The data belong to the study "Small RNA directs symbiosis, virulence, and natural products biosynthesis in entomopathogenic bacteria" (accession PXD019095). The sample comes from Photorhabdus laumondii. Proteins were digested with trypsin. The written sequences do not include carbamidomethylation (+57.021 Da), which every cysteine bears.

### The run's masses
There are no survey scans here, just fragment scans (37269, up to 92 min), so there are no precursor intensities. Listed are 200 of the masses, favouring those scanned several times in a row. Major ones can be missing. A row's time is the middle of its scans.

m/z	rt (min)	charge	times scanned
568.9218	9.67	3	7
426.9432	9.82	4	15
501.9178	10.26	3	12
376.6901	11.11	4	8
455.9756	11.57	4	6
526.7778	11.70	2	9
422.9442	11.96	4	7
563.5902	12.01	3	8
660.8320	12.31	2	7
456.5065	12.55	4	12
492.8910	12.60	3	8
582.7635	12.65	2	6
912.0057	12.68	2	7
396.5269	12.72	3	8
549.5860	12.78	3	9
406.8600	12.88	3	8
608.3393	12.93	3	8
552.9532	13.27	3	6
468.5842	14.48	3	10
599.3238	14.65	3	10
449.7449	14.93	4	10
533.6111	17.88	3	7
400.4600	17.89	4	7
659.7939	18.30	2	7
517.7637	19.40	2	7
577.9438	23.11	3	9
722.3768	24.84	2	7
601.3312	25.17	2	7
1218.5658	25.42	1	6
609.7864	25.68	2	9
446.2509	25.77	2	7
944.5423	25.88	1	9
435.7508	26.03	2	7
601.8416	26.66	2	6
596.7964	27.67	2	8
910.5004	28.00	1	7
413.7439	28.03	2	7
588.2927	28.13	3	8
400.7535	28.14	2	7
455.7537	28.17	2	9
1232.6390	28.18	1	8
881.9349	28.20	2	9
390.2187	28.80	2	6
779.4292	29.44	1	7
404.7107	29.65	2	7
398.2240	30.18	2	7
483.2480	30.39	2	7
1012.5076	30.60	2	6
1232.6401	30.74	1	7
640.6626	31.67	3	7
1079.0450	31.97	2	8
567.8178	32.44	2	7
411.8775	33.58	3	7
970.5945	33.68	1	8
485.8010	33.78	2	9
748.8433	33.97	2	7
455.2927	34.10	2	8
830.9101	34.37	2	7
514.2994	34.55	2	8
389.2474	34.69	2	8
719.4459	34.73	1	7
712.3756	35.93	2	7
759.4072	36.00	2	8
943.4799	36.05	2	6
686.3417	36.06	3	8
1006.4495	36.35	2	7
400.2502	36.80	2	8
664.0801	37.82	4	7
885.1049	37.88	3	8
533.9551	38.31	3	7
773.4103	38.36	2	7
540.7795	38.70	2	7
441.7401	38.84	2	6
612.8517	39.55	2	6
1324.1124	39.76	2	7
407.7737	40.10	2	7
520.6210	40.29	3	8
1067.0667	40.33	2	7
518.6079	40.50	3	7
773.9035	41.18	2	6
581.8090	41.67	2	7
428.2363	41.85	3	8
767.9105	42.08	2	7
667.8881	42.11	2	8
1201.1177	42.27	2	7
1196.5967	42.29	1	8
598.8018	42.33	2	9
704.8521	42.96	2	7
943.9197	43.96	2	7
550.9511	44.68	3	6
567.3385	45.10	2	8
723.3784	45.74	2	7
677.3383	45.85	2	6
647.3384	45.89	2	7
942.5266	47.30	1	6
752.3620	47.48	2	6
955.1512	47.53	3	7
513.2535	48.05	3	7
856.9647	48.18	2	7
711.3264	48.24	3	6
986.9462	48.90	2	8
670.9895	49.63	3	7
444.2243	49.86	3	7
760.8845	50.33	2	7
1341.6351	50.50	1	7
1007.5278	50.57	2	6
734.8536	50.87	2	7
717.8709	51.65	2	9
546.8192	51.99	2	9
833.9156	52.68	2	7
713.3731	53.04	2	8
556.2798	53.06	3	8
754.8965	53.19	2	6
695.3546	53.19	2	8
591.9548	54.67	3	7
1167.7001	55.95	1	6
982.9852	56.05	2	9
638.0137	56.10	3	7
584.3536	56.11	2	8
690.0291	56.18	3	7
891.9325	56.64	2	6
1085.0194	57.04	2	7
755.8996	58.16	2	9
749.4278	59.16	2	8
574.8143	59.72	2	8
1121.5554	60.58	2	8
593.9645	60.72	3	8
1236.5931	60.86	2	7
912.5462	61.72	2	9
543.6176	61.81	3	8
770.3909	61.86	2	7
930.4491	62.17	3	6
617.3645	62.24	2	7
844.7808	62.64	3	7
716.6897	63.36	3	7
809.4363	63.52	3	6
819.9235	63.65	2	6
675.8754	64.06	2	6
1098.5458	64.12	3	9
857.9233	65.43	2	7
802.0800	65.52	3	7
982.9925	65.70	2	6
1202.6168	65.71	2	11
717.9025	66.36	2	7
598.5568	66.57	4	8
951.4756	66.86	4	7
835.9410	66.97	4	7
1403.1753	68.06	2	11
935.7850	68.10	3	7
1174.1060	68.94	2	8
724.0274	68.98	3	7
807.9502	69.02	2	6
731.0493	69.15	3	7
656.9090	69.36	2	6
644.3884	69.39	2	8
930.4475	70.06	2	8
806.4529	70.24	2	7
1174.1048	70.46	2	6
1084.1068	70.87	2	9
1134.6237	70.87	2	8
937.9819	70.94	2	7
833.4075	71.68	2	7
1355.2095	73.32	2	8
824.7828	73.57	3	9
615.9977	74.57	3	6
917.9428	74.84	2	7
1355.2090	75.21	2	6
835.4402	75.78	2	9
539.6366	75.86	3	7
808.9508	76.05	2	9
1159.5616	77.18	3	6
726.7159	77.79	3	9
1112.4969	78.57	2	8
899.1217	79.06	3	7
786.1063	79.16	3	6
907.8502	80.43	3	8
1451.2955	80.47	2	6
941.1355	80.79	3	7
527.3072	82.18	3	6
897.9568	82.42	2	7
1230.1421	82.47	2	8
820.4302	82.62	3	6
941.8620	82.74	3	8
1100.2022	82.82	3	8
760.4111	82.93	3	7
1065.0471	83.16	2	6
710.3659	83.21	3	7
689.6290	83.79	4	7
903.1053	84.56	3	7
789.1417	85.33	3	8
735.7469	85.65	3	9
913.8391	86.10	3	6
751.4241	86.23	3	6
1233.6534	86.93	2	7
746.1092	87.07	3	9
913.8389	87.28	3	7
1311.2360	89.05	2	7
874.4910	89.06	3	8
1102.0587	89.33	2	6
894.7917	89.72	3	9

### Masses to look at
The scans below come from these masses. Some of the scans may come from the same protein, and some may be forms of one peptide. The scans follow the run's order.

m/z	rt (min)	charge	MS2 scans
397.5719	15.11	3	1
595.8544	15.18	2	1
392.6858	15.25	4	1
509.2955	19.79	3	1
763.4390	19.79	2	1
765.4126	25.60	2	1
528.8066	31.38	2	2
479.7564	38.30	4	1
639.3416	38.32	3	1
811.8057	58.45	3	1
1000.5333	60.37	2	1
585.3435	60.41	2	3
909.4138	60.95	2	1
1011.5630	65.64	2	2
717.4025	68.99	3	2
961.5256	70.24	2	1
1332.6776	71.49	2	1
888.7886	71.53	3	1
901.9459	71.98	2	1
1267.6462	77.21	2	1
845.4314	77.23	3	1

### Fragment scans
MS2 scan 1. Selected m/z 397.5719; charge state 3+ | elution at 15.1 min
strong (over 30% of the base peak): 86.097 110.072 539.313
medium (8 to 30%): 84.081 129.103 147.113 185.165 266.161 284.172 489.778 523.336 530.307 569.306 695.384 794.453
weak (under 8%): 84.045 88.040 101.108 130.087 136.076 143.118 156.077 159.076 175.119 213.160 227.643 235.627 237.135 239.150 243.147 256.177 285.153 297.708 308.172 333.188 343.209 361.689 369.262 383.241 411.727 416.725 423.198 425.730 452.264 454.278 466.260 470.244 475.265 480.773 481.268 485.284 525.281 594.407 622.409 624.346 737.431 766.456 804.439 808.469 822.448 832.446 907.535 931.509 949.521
Ion assignments: imm K-NH3 84.081; imm L/I 86.097; imm D 88.040; imm K 101.108; imm H 110.072; y1-H2O 129.103; y1-NH3 130.087; y1 147.113; a2 185.165; b2 213.160; y4(2+) 227.643; VH internal 237.135; VR internal 256.177; y2-H2O 266.161; y2 284.172; y5(2+) 285.153; AVH internal 308.172; b3 369.262; y3 383.241; y8(2+) 411.727; DAVH internal 423.198; y4 454.278; y9-H2O(2+) 480.773; y9-NH3(2+) 481.268; y9(2+) 489.778; b5 523.336; y10-H2O(2+) 530.307; y10(2+) 539.313; y5 569.306; a6 594.407; b6 622.409; b7 737.431; y8-H2O 804.439; b8 808.469; y8 822.448; b9 907.535
Candidate peptides:
- IVRPGVDAVHK, probability 0.99
Protein: ATP-grasp domain-containing protein (GPY51_02715, A0A6L9JJH0)

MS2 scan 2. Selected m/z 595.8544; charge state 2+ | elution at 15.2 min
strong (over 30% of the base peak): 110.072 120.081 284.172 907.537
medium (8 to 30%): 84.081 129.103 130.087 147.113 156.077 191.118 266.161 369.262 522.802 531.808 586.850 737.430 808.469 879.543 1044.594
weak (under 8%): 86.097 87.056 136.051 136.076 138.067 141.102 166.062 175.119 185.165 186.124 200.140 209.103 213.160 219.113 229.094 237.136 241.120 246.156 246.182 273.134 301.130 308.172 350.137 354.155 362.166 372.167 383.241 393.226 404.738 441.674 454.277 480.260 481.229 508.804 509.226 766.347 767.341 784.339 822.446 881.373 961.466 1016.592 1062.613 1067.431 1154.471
Same neutral mass as scan 1, at another charge and at about the same time. Shared peaks include scan 1's b7, b8, b9, y1, y2, y3, y4 and y8.
Ion assignments: imm K-NH3 84.081; imm L/I 86.097; imm H 110.072; y1-H2O 129.103; y1-NH3 130.087; y1 147.113; a2 185.165; b2 213.160; VH internal 237.136; y2-H2O 266.161; y2 284.172; AVH internal 308.172; b3 369.262; y3 383.241; b8(2+) 404.738; y4 454.277; b10(2+) 522.802; parent-H2O(2+) 586.850; b7 737.430; b8 808.469; y8 822.446; a9 879.543; b9 907.537; a10 1016.592; b10 1044.594
Candidate peptides:
- IVRPGVDAVHK, probability 0.99
Protein: ATP-grasp domain-containing protein (GPY51_02715, A0A6L9JJH0)

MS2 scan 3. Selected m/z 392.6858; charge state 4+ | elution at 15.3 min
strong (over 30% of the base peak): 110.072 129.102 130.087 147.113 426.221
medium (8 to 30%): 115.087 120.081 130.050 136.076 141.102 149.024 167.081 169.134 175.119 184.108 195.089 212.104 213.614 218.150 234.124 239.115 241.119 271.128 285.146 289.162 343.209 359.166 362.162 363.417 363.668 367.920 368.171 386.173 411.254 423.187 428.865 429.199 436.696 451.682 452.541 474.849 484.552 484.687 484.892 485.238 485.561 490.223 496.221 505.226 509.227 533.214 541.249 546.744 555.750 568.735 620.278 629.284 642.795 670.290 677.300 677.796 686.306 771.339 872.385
Ion assignments: imm H 110.072; imm F 120.081; a2 169.134; y1 175.119; PN-CO internal 184.108; PN internal 212.104; y3(2+) 213.614; TH internal 239.115; y4(2+) 271.128; y2 289.162; PNF internal 359.166; y12(4+) 367.920; y12(4+)+i 368.171; y6(2+) 386.173; y3 426.221; y7(2+) 436.696; y12(3+) 490.223; y8-H2O(2+) 496.221; y8(2+) 505.226; y4 541.249; y9-H2O(2+) 546.744; y9(2+) 555.750; y10-H2O(2+) 620.278; y10(2+) 629.284; y5 670.290; y11-H2O(2+) 677.300; y11-NH3(2+) 677.796; y11(2+) 686.306; y6 771.339; y7 872.385
Candidate peptides:
- VPNFTHTTEDHNR, probability 0.99
Protein: ATP-grasp domain-containing protein (GPY51_02715, A0A6L9JJH0)

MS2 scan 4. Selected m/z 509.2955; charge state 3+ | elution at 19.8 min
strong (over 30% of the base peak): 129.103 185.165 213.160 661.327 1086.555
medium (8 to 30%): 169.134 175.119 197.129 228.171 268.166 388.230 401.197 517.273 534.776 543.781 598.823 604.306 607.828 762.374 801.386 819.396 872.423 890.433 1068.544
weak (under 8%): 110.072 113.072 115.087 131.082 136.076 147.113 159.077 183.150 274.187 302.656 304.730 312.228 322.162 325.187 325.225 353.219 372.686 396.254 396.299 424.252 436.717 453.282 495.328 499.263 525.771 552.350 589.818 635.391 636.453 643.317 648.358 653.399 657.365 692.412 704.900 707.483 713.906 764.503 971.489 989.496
Ion assignments: GT-CO internal 131.082; GT internal 159.077; PV-CO internal 169.134; y1 175.119; a2 185.165; PV internal 197.129; b2 213.160; VK internal 228.171; PVA internal 268.166; y2 274.187; y5(2+) 302.656; b3 312.228; y6-H2O(2+) 322.162; PVAG internal 325.187; VKP internal 325.225; y7-H2O(2+) 372.686; y3 388.230; y8-H2O(2+) 401.197; y9-H2O(2+) 436.717; y4-H2O 499.263; y4 517.273; y11-H2O(2+) 534.776; y11(2+) 543.781; y12-H2O(2+) 598.823; y5 604.306; y12(2+) 607.828; y6-H2O 643.317; y13-H2O(2+) 648.358; y13(2+) 657.365; y6 661.327; y14-H2O(2+) 704.900; b7 707.483; y14(2+) 713.906; y7 762.374; b8 764.503; y8-H2O 801.386; y8 819.396; y9-H2O 872.423; y9 890.433; y10-H2O 971.489; y10 989.496; y11-H2O 1068.544; y11 1086.555
Candidate peptides:
- VIVKPVAGTGSENVR, probability 0.99
Protein: ATP-grasp domain-containing protein (GPY51_02715, A0A6L9JJH0)

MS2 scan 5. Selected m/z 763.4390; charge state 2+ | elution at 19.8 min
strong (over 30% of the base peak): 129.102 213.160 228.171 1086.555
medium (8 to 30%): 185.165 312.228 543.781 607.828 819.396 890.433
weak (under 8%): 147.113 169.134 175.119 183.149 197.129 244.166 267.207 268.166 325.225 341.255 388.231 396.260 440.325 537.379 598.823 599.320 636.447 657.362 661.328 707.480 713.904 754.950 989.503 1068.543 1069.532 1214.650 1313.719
The same neutral mass as scan 4, in a different charge state and at about the same time. Shared peaks include that scan's y8, y9, y10, y11, y11(2+), y12(2+), y13(2+) and y14(2+).
Ion assignments: PV-CO internal 169.134; y1 175.119; a2 185.165; PV internal 197.129; b2 213.160; VK internal 228.171; PVA internal 268.166; b3 312.228; VKP internal 325.225; IVK internal 341.255; y3 388.231; KPVA internal 396.260; b4 440.325; b5 537.379; y11(2+) 543.781; y12-H2O(2+) 598.823; y12-NH3(2+) 599.320; y12(2+) 607.828; b6 636.447; y13(2+) 657.362; y6 661.328; b7 707.480; y14(2+) 713.904; y8 819.396; y9 890.433; y10 989.503; y11-H2O 1068.543; y11-NH3 1069.532; y11 1086.555; y12 1214.650; y13 1313.719
Candidate peptides:
- VIVKPVAGTGSENVR, probability 0.99
Protein: ATP-grasp domain-containing protein (GPY51_02715, A0A6L9JJH0)

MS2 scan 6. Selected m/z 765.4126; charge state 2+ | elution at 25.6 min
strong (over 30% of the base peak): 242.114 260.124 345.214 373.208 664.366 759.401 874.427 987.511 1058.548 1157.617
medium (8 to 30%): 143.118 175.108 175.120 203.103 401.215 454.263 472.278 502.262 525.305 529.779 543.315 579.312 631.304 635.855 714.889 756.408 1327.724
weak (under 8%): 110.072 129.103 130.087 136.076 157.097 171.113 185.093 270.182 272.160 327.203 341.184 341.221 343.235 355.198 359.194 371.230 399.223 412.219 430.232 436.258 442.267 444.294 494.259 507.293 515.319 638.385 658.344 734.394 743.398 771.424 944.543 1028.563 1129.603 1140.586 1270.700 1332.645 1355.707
Ion assignments: GI-CO internal 143.118; GI internal 171.113; a2 175.108; y1 175.120; b2-H2O 185.093; b2 203.103; b3-H2O 242.114; b3 260.124; GIV internal 270.182; TGI internal 272.160; KET-H2O internal 341.184; GIVA internal 341.221; a4 345.214; b4-H2O 355.198; KET internal 359.194; TGIV internal 371.230; b4 373.208; VALD internal 399.223; y3 401.215; b5-H2O 454.263; b5 472.278; y8(2+) 494.259; y4 502.262; a6 515.319; b6-H2O 525.305; y9(2+) 529.779; b6 543.315; y10(2+) 579.312; y5 631.304; y11(2+) 635.855; b7-H2O 638.385; y12(2+) 664.366; y13(2+) 714.889; parent-H2O(2+) 756.408; y6 759.401; b8 771.424; y7 874.427; y8 987.511; b10 1028.563; y9 1058.548; b11 1129.603; y10-NH3 1140.586; y10 1157.617; y11 1270.700; y12 1327.724; b13 1355.707
Candidate peptides:
- TTGIVALDKETPER, probability 0.99
Protein: ATP-grasp domain-containing protein (GPY51_02715, A0A6L9JJH0)

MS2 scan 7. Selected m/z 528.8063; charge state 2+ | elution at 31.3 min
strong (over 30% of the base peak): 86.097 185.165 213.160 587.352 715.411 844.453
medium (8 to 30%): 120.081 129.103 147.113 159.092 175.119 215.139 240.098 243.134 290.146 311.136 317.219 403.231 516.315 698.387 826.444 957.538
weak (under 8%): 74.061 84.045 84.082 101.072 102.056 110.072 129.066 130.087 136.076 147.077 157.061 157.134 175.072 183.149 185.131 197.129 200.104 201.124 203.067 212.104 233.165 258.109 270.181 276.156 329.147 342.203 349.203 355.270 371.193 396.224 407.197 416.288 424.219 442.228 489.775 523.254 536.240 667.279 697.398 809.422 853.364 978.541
Ion assignments: imm E-H2O 84.045; imm L/I 86.097; imm Q 101.072; imm E 102.056; AL-CO internal 157.134; y1 175.119; AL internal 185.131; a2 185.165; QA internal 200.104; b2 213.160; LE-CO internal 215.139; EQ-H2O internal 240.098; LE internal 243.134; EQ internal 258.109; y2 290.146; EQA-H2O internal 311.136; EQA internal 329.147; b3 342.203; y6-H2O(2+) 349.203; LEQ internal 371.193; y3 403.231; LEQA internal 442.228; y4 516.315; y5 587.352; y6-H2O 697.398; y6-NH3 698.387; y6 715.411; y7-H2O 826.444; y7 844.453; y8 957.538
Candidate peptides:
- VLEQALIDR, probability 0.99
Protein: ATP-grasp domain-containing protein (GPY51_02715, A0A6L9JJH0)

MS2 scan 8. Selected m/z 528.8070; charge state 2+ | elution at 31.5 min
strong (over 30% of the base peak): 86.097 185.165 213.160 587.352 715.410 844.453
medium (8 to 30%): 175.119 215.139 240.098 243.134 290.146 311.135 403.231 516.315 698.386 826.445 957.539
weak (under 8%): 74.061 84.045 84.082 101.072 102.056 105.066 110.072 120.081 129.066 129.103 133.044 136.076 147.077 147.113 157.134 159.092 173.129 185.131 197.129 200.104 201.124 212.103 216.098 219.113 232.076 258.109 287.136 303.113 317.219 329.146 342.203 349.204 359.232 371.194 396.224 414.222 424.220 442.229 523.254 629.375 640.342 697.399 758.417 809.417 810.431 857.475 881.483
The same precursor as scan 7 and at about the same time. Recurring here: that scan's y1, y2, y3, y4, y5, y6, y7 and y8.
Ion assignments: imm E-H2O 84.045; imm L/I 86.097; imm Q 101.072; imm E 102.056; AL-CO internal 157.134; y1 175.119; AL internal 185.131; a2 185.165; QA internal 200.104; b2 213.160; LE-CO internal 215.139; EQ-H2O internal 240.098; LE internal 243.134; EQ internal 258.109; y2 290.146; EQA-H2O internal 311.135; EQA internal 329.146; b3 342.203; y6-H2O(2+) 349.204; LEQ internal 371.194; y3 403.231; y7-NH3(2+) 414.222; LEQA internal 442.229; y4 516.315; y5 587.352; y6-H2O 697.399; y6-NH3 698.386; y6 715.410; y7-H2O 826.445; y7 844.453; y8 957.539
Candidate peptides:
- VLEQALIDR, probability 0.99
Protein: ATP-grasp domain-containing protein (GPY51_02715, A0A6L9JJH0)

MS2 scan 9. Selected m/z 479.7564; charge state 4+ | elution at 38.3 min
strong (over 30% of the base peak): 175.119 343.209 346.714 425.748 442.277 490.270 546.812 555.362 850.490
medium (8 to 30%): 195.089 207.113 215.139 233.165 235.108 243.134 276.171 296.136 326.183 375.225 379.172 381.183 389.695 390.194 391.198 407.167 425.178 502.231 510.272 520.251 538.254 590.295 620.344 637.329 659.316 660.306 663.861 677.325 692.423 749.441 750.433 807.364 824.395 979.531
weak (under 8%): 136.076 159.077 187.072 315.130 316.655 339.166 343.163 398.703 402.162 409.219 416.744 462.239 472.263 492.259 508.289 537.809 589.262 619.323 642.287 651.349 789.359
Ion assignments: TG internal 159.077; y1 175.119; DA internal 187.072; GH internal 195.089; SF-CO internal 207.113; IE-CO internal 215.139; SF internal 235.108; IE internal 243.134; b2 276.171; TGH internal 296.136; DAQ internal 315.130; y3-NH3 326.183; b6(2+) 339.166; y3 343.209; y6(2+) 346.714; y7(2+) 375.225; b3 391.198; DAQS internal 402.162; TGHL internal 409.219; y8-H2O(2+) 416.744; ETGH internal 425.178; y8(2+) 425.748; y4 442.277; b4 462.239; y9(2+) 490.270; y10-H2O(2+) 537.809; y10(2+) 546.812; y5 555.362; b5 590.295; y11(2+) 620.344; b6-H2O 659.316; y12(2+) 663.861; b6 677.325; y6 692.423; y7 749.441; y7+i 750.433; b7-NH3 807.364; b7 824.395; y8 850.490; y9 979.531
Candidate peptides:
- FKDAQSFIETGHLVPAR, probability 0.99
Protein: ATP-grasp domain-containing protein (GPY51_02715, A0A6L9JJH0)

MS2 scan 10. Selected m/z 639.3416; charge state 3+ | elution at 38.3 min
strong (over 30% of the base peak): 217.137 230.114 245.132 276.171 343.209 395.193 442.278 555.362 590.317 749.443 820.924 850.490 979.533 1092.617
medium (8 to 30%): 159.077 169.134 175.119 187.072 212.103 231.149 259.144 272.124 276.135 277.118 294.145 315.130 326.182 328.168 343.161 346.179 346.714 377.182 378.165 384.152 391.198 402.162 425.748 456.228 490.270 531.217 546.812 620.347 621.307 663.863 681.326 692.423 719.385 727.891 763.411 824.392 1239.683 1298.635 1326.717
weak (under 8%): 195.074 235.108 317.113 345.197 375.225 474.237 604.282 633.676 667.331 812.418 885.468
Same neutral mass as scan 9, in a different charge state and at about the same time. Recurring here: scan 9's y7(2+), y8, y8(2+), y9, y9(2+), y10(2+), y11(2+) and y12(2+).
Ion assignments: TG internal 159.077; y1 175.119; DA internal 187.072; SF internal 235.108; b2-NH3 259.144; b2 276.171; DAQ internal 315.130; y3-NH3 326.182; y3 343.209; y6(2+) 346.714; y7(2+) 375.225; b3 391.198; DAQS internal 402.162; y8(2+) 425.748; y4 442.278; y9(2+) 490.270; y10(2+) 546.812; y5 555.362; y16(3+) 590.317; b11-NH3(2+) 604.282; y11(2+) 620.347; y12(2+) 663.863; b12(2+) 681.326; y6 692.423; y13-NH3(2+) 719.385; y13(2+) 727.891; y7 749.443; y14(2+) 763.411; y15-NH3(2+) 812.418; y15(2+) 820.924; b7 824.392; y8 850.490; y9 979.533; y10 1092.617; y11 1239.683; y12 1326.717
Candidate peptides:
- FKDAQSFIETGHLVPAR, probability 0.99
Protein: ATP-grasp domain-containing protein (GPY51_02715, A0A6L9JJH0)

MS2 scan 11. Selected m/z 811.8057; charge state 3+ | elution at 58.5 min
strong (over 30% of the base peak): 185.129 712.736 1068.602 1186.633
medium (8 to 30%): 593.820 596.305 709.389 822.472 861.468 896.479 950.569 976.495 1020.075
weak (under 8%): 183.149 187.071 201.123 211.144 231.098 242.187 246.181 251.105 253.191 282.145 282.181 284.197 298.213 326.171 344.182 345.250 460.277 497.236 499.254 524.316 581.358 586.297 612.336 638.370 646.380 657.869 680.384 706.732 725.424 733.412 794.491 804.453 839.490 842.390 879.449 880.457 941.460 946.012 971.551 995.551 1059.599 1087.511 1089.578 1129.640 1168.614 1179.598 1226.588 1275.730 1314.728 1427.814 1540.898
Ion assignments: IP-CO internal 183.149; b2 185.129; IP internal 211.144; LK internal 242.187; y2 246.181; PPS internal 282.145; AIP internal 282.181; b3 298.213; PLD internal 326.171; y3 345.250; y4 460.277; PPSSQ internal 497.236; PSSQV internal 499.254; y12(2+) 593.820; PPSSQV internal 596.305; PSSQVI internal 612.336; y6 646.380; y13(2+) 657.869; y21(3+) 712.736; y7 733.412; y8 804.453; y9 861.468; y19(2+) 971.551; y10 976.495; y20(2+) 1020.075; y21-H2O(2+) 1059.599; y21(2+) 1068.602; y11 1089.578; y12-H2O 1168.614; y12 1186.633; y13 1314.728; y14 1427.814; y15 1540.898
Candidate peptides:
- LAIPPSSQVILKPLDGASSVDVVK, probability 0.99
Protein: ATP-grasp domain-containing protein (GPY51_02715, A0A6L9JJH0)

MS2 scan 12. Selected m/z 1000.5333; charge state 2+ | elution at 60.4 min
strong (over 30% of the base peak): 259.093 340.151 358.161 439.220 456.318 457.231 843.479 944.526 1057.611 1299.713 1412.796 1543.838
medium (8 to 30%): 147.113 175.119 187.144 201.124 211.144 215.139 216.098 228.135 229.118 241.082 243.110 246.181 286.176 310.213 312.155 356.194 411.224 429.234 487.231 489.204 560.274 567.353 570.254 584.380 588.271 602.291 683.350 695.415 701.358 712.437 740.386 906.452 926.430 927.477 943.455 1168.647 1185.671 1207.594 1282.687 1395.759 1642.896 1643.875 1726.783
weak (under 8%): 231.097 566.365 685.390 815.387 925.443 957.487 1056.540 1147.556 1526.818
Ion assignments: y1 147.113; LT-CO internal 187.144; EV-CO internal 201.124; PL internal 211.144; LT internal 215.139; LN internal 228.135; EV internal 229.118; a2 231.097; b2-H2O 241.082; NQ internal 243.110; y2 246.181; b2 259.093; PLV internal 310.213; b3-H2O 340.151; LNQ internal 356.194; b3 358.161; a4 429.234; b4-H2O 439.220; y4 456.318; b4 457.231; MLNQ internal 487.231; a5 560.274; y5-NH3 567.353; b5-H2O 570.254; y5 584.380; b5 588.271; b6-H2O 683.350; y6-NH3 695.415; b6 701.358; y6 712.437; y7 843.479; b8-H2O 925.443; b8-NH3 926.430; b8 943.455; y8 944.526; b9 1056.540; y9 1057.611; y10-NH3 1168.647; y10 1185.671; y11-NH3 1282.687; y11 1299.713; y12-NH3 1395.759; y12 1412.796; y13-NH3 1526.818; y13 1543.838; y14 1642.896; y14+i 1643.875
Candidate peptides:
- EEVVMLNQLTMQQPLVK, probability 0.99
Protein: ATP-grasp domain-containing protein (GPY51_02715, A0A6L9JJH0)

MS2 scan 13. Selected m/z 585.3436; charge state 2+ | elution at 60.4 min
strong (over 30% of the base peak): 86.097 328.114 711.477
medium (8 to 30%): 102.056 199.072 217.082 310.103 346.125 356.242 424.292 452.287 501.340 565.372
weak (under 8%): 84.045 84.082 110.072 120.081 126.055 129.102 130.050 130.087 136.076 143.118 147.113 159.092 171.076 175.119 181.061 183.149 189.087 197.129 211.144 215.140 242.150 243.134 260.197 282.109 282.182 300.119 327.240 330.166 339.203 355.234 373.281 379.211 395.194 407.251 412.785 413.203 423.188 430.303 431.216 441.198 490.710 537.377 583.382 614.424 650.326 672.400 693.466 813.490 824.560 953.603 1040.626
Ion assignments: imm E-H2O 84.045; imm K-NH3 84.082; imm L/I 86.097; a1 102.056; y1-H2O 129.102; y1-NH3 130.087; y1 147.113; IP-CO internal 183.149; a2 189.087; b2-H2O 199.072; IP internal 211.144; EI-CO internal 215.140; b2 217.082; LAG internal 242.150; EI internal 243.134; y2 260.197; PLA internal 282.182; b3-H2O 328.114; SEI internal 330.166; PLAG internal 339.203; b3 346.125; LAGL internal 355.234; y7(2+) 356.242; y3 373.281; y8(2+) 412.785; y4 430.303; b4-H2O 441.198; PLAGL internal 452.287; y5 501.340; PLAGLL internal 565.372; y6 614.424; y7 711.477; y8 824.560; y9 953.603; y10 1040.626
Candidate peptides:
- ESEIPLAGLLK, probability 0.99
Protein: ATP-grasp domain-containing protein (GPY51_02715, A0A6L9JJH0)

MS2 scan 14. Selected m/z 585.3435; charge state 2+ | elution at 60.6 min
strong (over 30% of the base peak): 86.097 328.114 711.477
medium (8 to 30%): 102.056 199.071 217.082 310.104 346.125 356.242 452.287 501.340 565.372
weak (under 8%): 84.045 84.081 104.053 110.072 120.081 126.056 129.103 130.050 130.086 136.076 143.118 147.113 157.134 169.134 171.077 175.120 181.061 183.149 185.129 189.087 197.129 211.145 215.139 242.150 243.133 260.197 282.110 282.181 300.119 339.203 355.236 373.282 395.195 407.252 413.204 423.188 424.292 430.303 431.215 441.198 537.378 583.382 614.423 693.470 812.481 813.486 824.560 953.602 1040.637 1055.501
The same precursor as scan 13 and at about the same time. Recurring here: scan 13's y4, y5, y6, y7, y7(2+), y8, y9 and y10.
Ion assignments: imm E-H2O 84.045; imm K-NH3 84.081; imm L/I 86.097; a1 102.056; y1-H2O 129.103; y1-NH3 130.086; y1 147.113; LA-CO internal 157.134; IP-CO internal 183.149; LA internal 185.129; a2 189.087; b2-H2O 199.071; IP internal 211.145; EI-CO internal 215.139; b2 217.082; LAG internal 242.150; EI internal 243.133; y2 260.197; PLA internal 282.181; b3-H2O 328.114; PLAG internal 339.203; b3 346.125; LAGL internal 355.236; y7(2+) 356.242; y3 373.282; y4 430.303; b4-H2O 441.198; PLAGL internal 452.287; y5 501.340; PLAGLL internal 565.372; y6 614.423; y7 711.477; y8 824.560; y9 953.602; y10 1040.637
Candidate peptides:
- ESEIPLAGLLK, probability 0.99
Protein: ATP-grasp domain-containing protein (GPY51_02715, A0A6L9JJH0)

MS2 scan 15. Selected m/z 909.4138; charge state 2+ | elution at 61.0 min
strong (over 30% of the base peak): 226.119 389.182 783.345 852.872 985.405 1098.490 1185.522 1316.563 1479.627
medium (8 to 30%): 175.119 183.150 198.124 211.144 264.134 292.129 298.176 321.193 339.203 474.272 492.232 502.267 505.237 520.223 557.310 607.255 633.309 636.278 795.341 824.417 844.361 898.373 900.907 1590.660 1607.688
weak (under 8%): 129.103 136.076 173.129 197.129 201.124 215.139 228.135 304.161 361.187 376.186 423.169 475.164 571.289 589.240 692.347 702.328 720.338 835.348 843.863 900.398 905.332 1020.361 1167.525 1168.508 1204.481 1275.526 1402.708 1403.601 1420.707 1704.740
Ion assignments: imm Y 136.076; SL-CO internal 173.129; y1 175.119; a2 183.150; PQ-CO internal 198.124; SL internal 201.124; b2 211.144; PQ internal 226.119; QY-CO internal 264.134; QY internal 292.129; y2 304.161; b3-H2O 321.193; b3 339.203; PQY internal 389.182; QYM internal 423.169; a4 474.272; b4 502.267; y4 505.237; PQYM internal 520.223; PQYMS internal 607.255; b5 633.309; y5 636.278; a6 692.347; b6-H2O 702.328; b6 720.338; y6 783.345; y13-H2O(2+) 795.341; y14-H2O(2+) 843.863; y14-NH3(2+) 844.361; y14(2+) 852.872; y7 898.373; parent-NH3(2+) 900.907; y8 985.405; y9 1098.490; y10 1185.522; y11 1316.563; y12 1479.627; y13-NH3 1590.660; y13 1607.688; y14 1704.740
Candidate peptides:
- IPQYMSLSDFMNSER, probability 0.99
Protein: ATP-grasp domain-containing protein (GPY51_02715, A0A6L9JJH0)

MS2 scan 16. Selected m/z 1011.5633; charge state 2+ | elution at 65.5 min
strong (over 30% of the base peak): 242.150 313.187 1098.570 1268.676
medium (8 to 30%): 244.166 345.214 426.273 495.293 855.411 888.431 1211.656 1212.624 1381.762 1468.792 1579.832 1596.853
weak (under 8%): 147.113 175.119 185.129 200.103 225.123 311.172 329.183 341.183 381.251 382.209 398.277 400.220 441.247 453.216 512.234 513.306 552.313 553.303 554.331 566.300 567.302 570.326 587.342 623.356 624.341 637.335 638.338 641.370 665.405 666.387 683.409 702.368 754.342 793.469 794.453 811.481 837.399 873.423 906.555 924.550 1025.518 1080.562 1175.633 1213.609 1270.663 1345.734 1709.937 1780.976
Ion assignments: y1 147.113; AL internal 185.129; QA internal 200.103; b2-NH3 225.123; b2 242.150; y2 244.166; LQS-H2O internal 311.172; b3 313.187; LQS internal 329.183; y3 345.214; LGLP internal 381.251; a4 398.277; ALQS internal 400.220; b4 426.273; QALQ internal 441.247; PIGED internal 512.234; b5 554.331; y5 587.342; b6-H2O 623.356; b6-NH3 624.341; y6 702.368; y8 888.431; b9 924.550; y10-H2O 1080.562; y10 1098.570; y11 1211.656; y12 1268.676; y13 1381.762; y14 1468.792; y15-NH3 1579.832; y15 1596.853; y16 1709.937; y17 1780.976
Candidate peptides:
- LQALQSLGLPIGEDELTPK, probability 0.99
Protein: ATP-grasp domain-containing protein (GPY51_02715, A0A6L9JJH0)

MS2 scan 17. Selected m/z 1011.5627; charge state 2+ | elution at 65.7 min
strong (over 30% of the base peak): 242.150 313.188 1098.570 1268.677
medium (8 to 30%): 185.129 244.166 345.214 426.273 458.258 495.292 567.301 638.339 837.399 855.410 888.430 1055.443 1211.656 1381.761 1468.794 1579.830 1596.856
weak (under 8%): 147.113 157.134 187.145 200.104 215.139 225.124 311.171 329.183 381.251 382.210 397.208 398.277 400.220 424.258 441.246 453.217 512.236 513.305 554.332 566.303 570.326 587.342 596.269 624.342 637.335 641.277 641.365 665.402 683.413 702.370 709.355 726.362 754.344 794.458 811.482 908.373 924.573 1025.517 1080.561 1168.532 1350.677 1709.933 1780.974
Same precursor as scan 16 and at about the same time. Shared peaks include scan 16's y10, y11, y12, y13, y14, y15, y16 and y17.
Ion assignments: y1 147.113; AL-CO internal 157.134; AL internal 185.129; LT-CO internal 187.145; QA internal 200.104; LT internal 215.139; b2-NH3 225.124; b2 242.150; y2 244.166; LQS-H2O internal 311.171; b3 313.188; LQS internal 329.183; y3 345.214; LGLP internal 381.251; PIGE internal 397.208; a4 398.277; ALQS internal 400.220; b4 426.273; QALQ internal 441.246; PIGED internal 512.236; b5 554.332; y5 587.342; b6-NH3 624.342; PIGEDE internal 641.277; b6 641.365; y6 702.370; y8 888.430; y10-H2O 1080.561; y10 1098.570; y11 1211.656; y12 1268.677; y13 1381.761; y14 1468.794; y15-NH3 1579.830; y15 1596.856; y16 1709.933; y17 1780.974
Candidate peptides:
- LQALQSLGLPIGEDELTPK, probability 0.99
Protein: ATP-grasp domain-containing protein (GPY51_02715, A0A6L9JJH0)

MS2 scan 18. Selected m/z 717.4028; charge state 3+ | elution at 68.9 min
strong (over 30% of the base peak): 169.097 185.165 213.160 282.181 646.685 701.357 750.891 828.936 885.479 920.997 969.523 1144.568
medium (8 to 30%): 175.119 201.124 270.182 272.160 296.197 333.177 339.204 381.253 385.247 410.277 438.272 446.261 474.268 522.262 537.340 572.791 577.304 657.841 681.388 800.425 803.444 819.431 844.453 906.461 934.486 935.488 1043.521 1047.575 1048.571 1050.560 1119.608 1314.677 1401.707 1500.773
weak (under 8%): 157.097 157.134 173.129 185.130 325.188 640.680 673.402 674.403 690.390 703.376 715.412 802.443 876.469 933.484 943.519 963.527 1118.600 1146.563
Ion assignments: GV internal 157.097; AL-CO internal 157.134; PA internal 169.097; AL internal 185.130; a2 185.165; b2 213.160; LGV internal 270.182; GIT internal 272.160; LPA internal 282.181; y3 333.177; PALG internal 339.204; b4 381.253; PALGV internal 438.272; y4 446.261; y9(2+) 522.262; PALGVV internal 537.340; y10(2+) 572.791; y5 577.304; y19(3+) 646.685; y12(2+) 657.841; y6 690.390; y13(2+) 701.357; y14(2+) 750.891; y15(2+) 800.425; y7 819.431; y16(2+) 828.936; y17-H2O(2+) 876.469; y17(2+) 885.479; y8 906.461; y18(2+) 920.997; y19(2+) 969.523; y9 1043.521; y10 1144.568; y12 1314.677; y13 1401.707; y14 1500.773
Candidate peptides:
- VLPALGVVSGITHSEIMLGEK, probability 0.99
Protein: ATP-grasp domain-containing protein (GPY51_02715, A0A6L9JJH0)
Looks chimeric with: LSIAIMESVLQAR (2+), giving y1 175.119; b2 201.124; b4 385.247; y6 673.402; y7 802.443; y8 933.484

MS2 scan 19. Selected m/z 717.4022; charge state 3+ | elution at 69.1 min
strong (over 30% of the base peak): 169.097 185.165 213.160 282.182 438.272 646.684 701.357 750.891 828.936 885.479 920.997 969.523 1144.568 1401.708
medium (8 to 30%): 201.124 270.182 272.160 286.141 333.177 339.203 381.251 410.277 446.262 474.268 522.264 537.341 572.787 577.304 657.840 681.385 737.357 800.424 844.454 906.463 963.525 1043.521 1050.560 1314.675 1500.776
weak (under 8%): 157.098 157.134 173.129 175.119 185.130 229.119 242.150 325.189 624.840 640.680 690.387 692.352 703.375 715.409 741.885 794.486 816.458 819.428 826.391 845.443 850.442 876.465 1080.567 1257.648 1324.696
Same precursor as scan 18 and at about the same time. Shared peaks include that scan's y14, y14(2+), y15(2+), y16(2+), y17(2+), y18(2+), y19(2+) and y19(3+).
Ion assignments: GV internal 157.098; AL-CO internal 157.134; PA internal 169.097; AL internal 185.130; a2 185.165; b2 213.160; ALG internal 242.150; LGV internal 270.182; GIT internal 272.160; LPA internal 282.182; y3 333.177; PALG internal 339.203; b4 381.251; PALGV internal 438.272; y4 446.262; y9(2+) 522.264; PALGVV internal 537.341; y10(2+) 572.787; y5 577.304; y19(3+) 646.684; y12(2+) 657.840; y6 690.387; y13-H2O(2+) 692.352; y13(2+) 701.357; y14-H2O(2+) 741.885; y14(2+) 750.891; y15(2+) 800.424; y7 819.428; y16(2+) 828.936; y17-H2O(2+) 876.465; y17(2+) 885.479; y8 906.463; y18(2+) 920.997; y19(2+) 969.523; y9 1043.521; y10 1144.568; y11 1257.648; y12 1314.675; y13 1401.708; y14 1500.776
Candidate peptides:
- VLPALGVVSGITHSEIMLGEK, probability 0.99
Protein: ATP-grasp domain-containing protein (GPY51_02715, A0A6L9JJH0)

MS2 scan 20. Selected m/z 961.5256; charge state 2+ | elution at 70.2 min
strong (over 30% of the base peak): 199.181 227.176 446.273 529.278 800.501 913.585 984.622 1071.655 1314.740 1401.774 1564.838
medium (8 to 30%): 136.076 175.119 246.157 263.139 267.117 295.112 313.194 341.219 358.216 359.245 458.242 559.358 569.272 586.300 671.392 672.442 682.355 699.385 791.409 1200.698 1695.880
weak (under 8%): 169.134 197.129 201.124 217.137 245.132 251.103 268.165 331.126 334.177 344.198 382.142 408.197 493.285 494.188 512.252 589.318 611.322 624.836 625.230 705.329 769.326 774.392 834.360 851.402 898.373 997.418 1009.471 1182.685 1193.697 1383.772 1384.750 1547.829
Ion assignments: imm Y 136.076; y1 175.119; a2 199.181; IS internal 201.124; LM-CO internal 217.137; b2 227.176; LM internal 245.132; y2 246.157; YS internal 251.103; MY-CO internal 267.117; MY internal 295.112; SNE internal 331.126; b3 358.216; y3 359.245; MYS internal 382.142; LMY internal 408.197; y4 446.273; YSNE internal 494.188; y5 559.358; y6 672.442; b6-NH3 705.329; y7 800.501; b7 851.402; y8 913.585; y9 984.622; b9 1009.471; y10 1071.655; y11-H2O 1182.685; y11 1200.698; y12 1314.740; y13-H2O 1383.772; y13-NH3 1384.750; y13 1401.774; y14 1564.838; y15 1695.880
Candidate peptides:
- ILMYSNESAIQLISLAR, probability 0.99
Protein: ATP-grasp domain-containing protein (GPY51_02715, A0A6L9JJH0)

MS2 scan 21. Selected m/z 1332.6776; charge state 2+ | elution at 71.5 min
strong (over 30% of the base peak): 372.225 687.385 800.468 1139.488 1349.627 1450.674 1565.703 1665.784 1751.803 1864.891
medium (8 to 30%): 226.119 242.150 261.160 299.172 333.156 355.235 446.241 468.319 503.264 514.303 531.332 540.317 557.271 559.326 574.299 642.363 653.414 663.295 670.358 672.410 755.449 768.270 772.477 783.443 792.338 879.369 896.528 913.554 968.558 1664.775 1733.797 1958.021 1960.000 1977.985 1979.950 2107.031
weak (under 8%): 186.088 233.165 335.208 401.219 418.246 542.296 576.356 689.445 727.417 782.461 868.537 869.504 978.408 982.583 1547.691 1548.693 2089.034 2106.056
Ion assignments: GQ internal 186.088; PQ internal 226.119; a2 233.165; QL internal 242.150; b2 261.160; GQL internal 299.172; FGQ internal 333.156; LQL internal 355.235; y3 372.225; a4 418.246; b4 446.241; LQLI internal 468.319; y4 503.264; a5 531.332; b5-NH3 542.296; b5 559.326; y5 663.295; b6-NH3 670.358; b6 687.385; PYSECM internal 768.270; a7 772.477; b7-H2O 782.461; b7-NH3 783.443; y6 792.338; b7 800.468; y7 879.369; b8-NH3 896.528; b8 913.554; b9-H2O 982.583; y9 1139.488; y11 1349.627; y12 1450.674; y13-H2O 1547.691; y13-H2O+i 1548.693; y13 1565.703; y14 1664.775; y14+i 1665.784; y15-H2O 1733.797; y15 1751.803; y16 1864.891; y17 1977.985
Candidate peptides:
- LFGQLQLISVDTPLPYSECMPQK, probability 0.99
Protein: ATP-grasp domain-containing protein (GPY51_02715, A0A6L9JJH0)

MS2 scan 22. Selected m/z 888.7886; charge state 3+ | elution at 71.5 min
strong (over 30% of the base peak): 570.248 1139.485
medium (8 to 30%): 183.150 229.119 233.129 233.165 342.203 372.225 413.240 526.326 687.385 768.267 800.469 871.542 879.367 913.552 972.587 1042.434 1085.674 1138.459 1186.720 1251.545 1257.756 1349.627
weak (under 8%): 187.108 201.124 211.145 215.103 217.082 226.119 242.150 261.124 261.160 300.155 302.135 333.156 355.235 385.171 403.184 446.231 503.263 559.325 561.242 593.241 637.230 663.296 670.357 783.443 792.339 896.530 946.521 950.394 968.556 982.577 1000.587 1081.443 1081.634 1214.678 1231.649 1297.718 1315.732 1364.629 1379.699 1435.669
The same neutral mass as scan 21, in a different charge state and at about the same time. The peaks in common include that scan's b8, y3, y4, y5, y6, y7, y9 and y11.
Ion assignments: PL-CO internal 183.150; SV internal 187.108; IS internal 201.124; PL internal 211.145; VD internal 215.103; DT internal 217.082; PQ internal 226.119; PY-CO internal 233.129; a2 233.165; QL internal 242.150; PY internal 261.124; b2 261.160; SVD internal 302.135; FGQ internal 333.156; LQL internal 355.235; y3 372.225; SVDT internal 403.184; y4 503.263; b5 559.325; y9-H2O(2+) 561.242; y9(2+) 570.248; PYSEC internal 637.230; y5 663.296; b6-NH3 670.357; b6 687.385; PYSECM internal 768.267; b7-NH3 783.443; y6 792.339; b7 800.469; y7 879.367; b8-NH3 896.530; b8 913.552; a9 972.587; b9-H2O 982.577; b9 1000.587; y8 1042.434; b10-H2O 1081.634; y9 1139.485; b11 1214.678; b12-H2O 1297.718; b12 1315.732; y11 1349.627
Candidate peptides:
- LFGQLQLISVDTPLPYSECMPQK, probability 0.99
Protein: ATP-grasp domain-containing protein (GPY51_02715, A0A6L9JJH0)
Looks chimeric with: DIIAILGMDELSEDDK (2+), giving b2 229.119; b3 342.203; b4 413.240; b5 526.326; y5 593.241; y8 950.394; y9 1081.443; y10 1138.459; y11 1251.545; y12 1364.629; y13 1435.669

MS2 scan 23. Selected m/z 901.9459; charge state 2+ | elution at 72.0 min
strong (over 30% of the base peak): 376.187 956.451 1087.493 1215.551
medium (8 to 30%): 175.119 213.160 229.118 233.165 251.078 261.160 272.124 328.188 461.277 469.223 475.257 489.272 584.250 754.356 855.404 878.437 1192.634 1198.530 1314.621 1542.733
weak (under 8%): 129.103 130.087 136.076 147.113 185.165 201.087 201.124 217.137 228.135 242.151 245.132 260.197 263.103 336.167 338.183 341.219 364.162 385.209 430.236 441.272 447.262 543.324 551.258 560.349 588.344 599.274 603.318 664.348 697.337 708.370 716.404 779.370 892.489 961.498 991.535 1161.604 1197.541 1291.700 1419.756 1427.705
Ion assignments: imm Y 136.076; y1 175.119; LV-CO internal 185.165; DL-CO internal 201.124; LV internal 213.160; VQ internal 228.135; DL internal 229.118; a2 233.165; b2 261.160; FD internal 263.103; DLV internal 328.188; y2 338.183; LVQ internal 341.219; b3 376.187; a4 461.277; y3 469.223; FDLV internal 475.257; b4 489.272; a5 560.349; y4 584.250; b5 588.344; y10-H2O(2+) 599.274; y5 697.337; b6 716.404; y6 754.356; y7 855.404; y8 956.451; y9 1087.493; y10-H2O 1197.541; y10-NH3 1198.530; y10 1215.551; y11 1314.621; y12 1427.705; y13 1542.733
Candidate peptides:
- IFDLVQMTTGIDMYR, probability 0.99
Protein: ATP-grasp domain-containing protein (GPY51_02715, A0A6L9JJH0)

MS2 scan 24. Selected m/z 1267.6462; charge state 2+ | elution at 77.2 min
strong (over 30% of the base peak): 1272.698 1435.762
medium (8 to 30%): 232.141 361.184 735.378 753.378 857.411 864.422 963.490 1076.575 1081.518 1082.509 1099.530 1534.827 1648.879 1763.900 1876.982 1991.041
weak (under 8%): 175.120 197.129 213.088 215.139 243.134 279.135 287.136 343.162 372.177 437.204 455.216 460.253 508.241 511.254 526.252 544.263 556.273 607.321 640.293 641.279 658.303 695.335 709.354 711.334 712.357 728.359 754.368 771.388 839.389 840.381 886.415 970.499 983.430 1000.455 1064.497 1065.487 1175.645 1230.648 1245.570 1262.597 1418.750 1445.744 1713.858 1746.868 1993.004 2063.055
Ion assignments: y1 175.120; PV internal 197.129; a2 215.139; y2 232.141; b2 243.134; TAN internal 287.136; NLD internal 343.162; y3 361.184; b3 372.177; b4-H2O 455.216; y4 460.253; b5-H2O 526.252; b5 544.263; y5 607.321; b6-H2O 640.293; b6-NH3 641.279; b6 658.303; y6 735.378; b7-H2O 753.378; b7-NH3 754.368; b7 771.388; y7 864.422; b8 886.415; y8 963.490; b9-NH3 983.430; b9 1000.455; y9 1076.575; b10-H2O 1081.518; b10-NH3 1082.509; b10 1099.530; y10 1175.645; b11-NH3 1245.570; b11 1262.597; y11 1272.698; y12 1435.762; y13 1534.827; y14 1648.879; y15-NH3 1746.868; y15 1763.900; y16 1876.982; y17 1991.041
Candidate peptides:
- ELETANLDNVYPVLVEQFVEGR, probability 0.99
Protein: ATP-grasp domain-containing protein (GPY51_02715, A0A6L9JJH0)

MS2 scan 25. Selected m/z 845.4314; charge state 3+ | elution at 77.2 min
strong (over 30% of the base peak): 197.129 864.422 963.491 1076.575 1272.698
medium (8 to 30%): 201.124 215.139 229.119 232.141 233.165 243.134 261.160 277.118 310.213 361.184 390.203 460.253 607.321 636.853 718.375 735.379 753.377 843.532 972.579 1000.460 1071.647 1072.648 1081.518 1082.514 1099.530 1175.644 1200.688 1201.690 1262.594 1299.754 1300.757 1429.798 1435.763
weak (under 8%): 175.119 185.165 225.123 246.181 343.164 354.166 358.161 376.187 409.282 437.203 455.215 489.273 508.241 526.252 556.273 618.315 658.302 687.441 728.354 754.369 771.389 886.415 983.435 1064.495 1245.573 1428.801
The same neutral mass as scan 24, in a different charge state and at about the same time. Recurring here: that scan's y5, y6, y7, y8, y9, y10, y11 and y12.
Ion assignments: y1 175.119; PV internal 197.129; LD-CO internal 201.124; a2 215.139; b2-H2O 225.123; LD internal 229.119; y2 232.141; b2 243.134; PVL internal 310.213; NLD internal 343.164; b3-H2O 354.166; y3 361.184; FVE internal 376.187; PVLV internal 409.282; b4-H2O 455.215; y4 460.253; b5-H2O 526.252; y5 607.321; y11(2+) 636.853; b6 658.302; y6 735.379; b7-H2O 753.377; b7-NH3 754.369; b7 771.389; y7 864.422; b8 886.415; y8 963.491; b9-NH3 983.435; b9 1000.460; y9 1076.575; b10-H2O 1081.518; b10-H2O+i 1082.514; b10 1099.530; y10 1175.644; b11-NH3 1245.573; b11 1262.594; y11 1272.698; y12 1435.763
Candidate peptides:
- ELETANLDNVYPVLVEQFVEGR, probability 0.99
Protein: ATP-grasp domain-containing protein (GPY51_02715, A0A6L9JJH0)
Looks chimeric with: LFEVEVEGVNTLLVK (2+), giving y2 246.181; b2 261.160; b3 390.203; b4 489.273; b5 618.315; y6 687.441; y8 843.532; y9 972.579; y10 1071.647; y11 1200.688; y12 1299.754; y13 1428.801

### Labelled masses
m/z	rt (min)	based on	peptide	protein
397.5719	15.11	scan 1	IVRPGVDAVHK	ATP-grasp domain-containing protein (A0A6L9JJH0)
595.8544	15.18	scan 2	IVRPGVDAVHK	ATP-grasp domain-containing protein (A0A6L9JJH0)
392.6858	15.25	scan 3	VPNFTHTTEDHNR	ATP-grasp domain-containing protein (A0A6L9JJH0)
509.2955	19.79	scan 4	VIVKPVAGTGSENVR	ATP-grasp domain-containing protein (A0A6L9JJH0)
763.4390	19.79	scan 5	VIVKPVAGTGSENVR	ATP-grasp domain-containing protein (A0A6L9JJH0)
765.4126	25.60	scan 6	TTGIVALDKETPER	ATP-grasp domain-containing protein (A0A6L9JJH0)
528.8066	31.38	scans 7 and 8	VLEQALIDR	ATP-grasp domain-containing protein (A0A6L9JJH0)
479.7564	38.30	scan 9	FKDAQSFIETGHLVPAR	ATP-grasp domain-containing protein (A0A6L9JJH0)
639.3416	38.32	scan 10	FKDAQSFIETGHLVPAR	ATP-grasp domain-containing protein (A0A6L9JJH0)
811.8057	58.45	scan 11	LAIPPSSQVILKPLDGASSVDVVK	ATP-grasp domain-containing protein (A0A6L9JJH0)
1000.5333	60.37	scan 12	EEVVMLNQLTMQQPLVK	ATP-grasp domain-containing protein (A0A6L9JJH0)
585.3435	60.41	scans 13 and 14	ESEIPLAGLLK	ATP-grasp domain-containing protein (A0A6L9JJH0)
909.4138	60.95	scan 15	IPQYMSLSDFMNSER	ATP-grasp domain-containing protein (A0A6L9JJH0)
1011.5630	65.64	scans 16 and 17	LQALQSLGLPIGEDELTPK	ATP-grasp domain-containing protein (A0A6L9JJH0)
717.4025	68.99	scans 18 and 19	VLPALGVVSGITHSEIMLGEK	ATP-grasp domain-containing protein (A0A6L9JJH0)
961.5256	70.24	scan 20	ILMYSNESAIQLISLAR	ATP-grasp domain-containing protein (A0A6L9JJH0)
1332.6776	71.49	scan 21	LFGQLQLISVDTPLPYSECMPQK	ATP-grasp domain-containing protein (A0A6L9JJH0)
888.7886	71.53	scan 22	LFGQLQLISVDTPLPYSECMPQK	ATP-grasp domain-containing protein (A0A6L9JJH0)
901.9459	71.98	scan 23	IFDLVQMTTGIDMYR	ATP-grasp domain-containing protein (A0A6L9JJH0)
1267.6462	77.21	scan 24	ELETANLDNVYPVLVEQFVEGR	ATP-grasp domain-containing protein (A0A6L9JJH0)
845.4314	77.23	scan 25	ELETANLDNVYPVLVEQFVEGR	ATP-grasp domain-containing protein (A0A6L9JJH0)

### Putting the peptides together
- Scans 1, 2, 3, 4, 5, 6, 7, 8, 9, 10, 11, 12, 13, 14, 15, 16, 17, 18, 19, 20, 21, 22, 23, 24 and 25: 16 peptides of ATP-grasp domain-containing protein (GPY51_02715, A0A6L9JJH0). These scans cover residues 48-58, 122-160, 166-188, 353-369, 375-385, 399-421, 452-464, 468-484, 569-583, 589-610, 632-648, 664-684 and 699-732 of its 820 residues.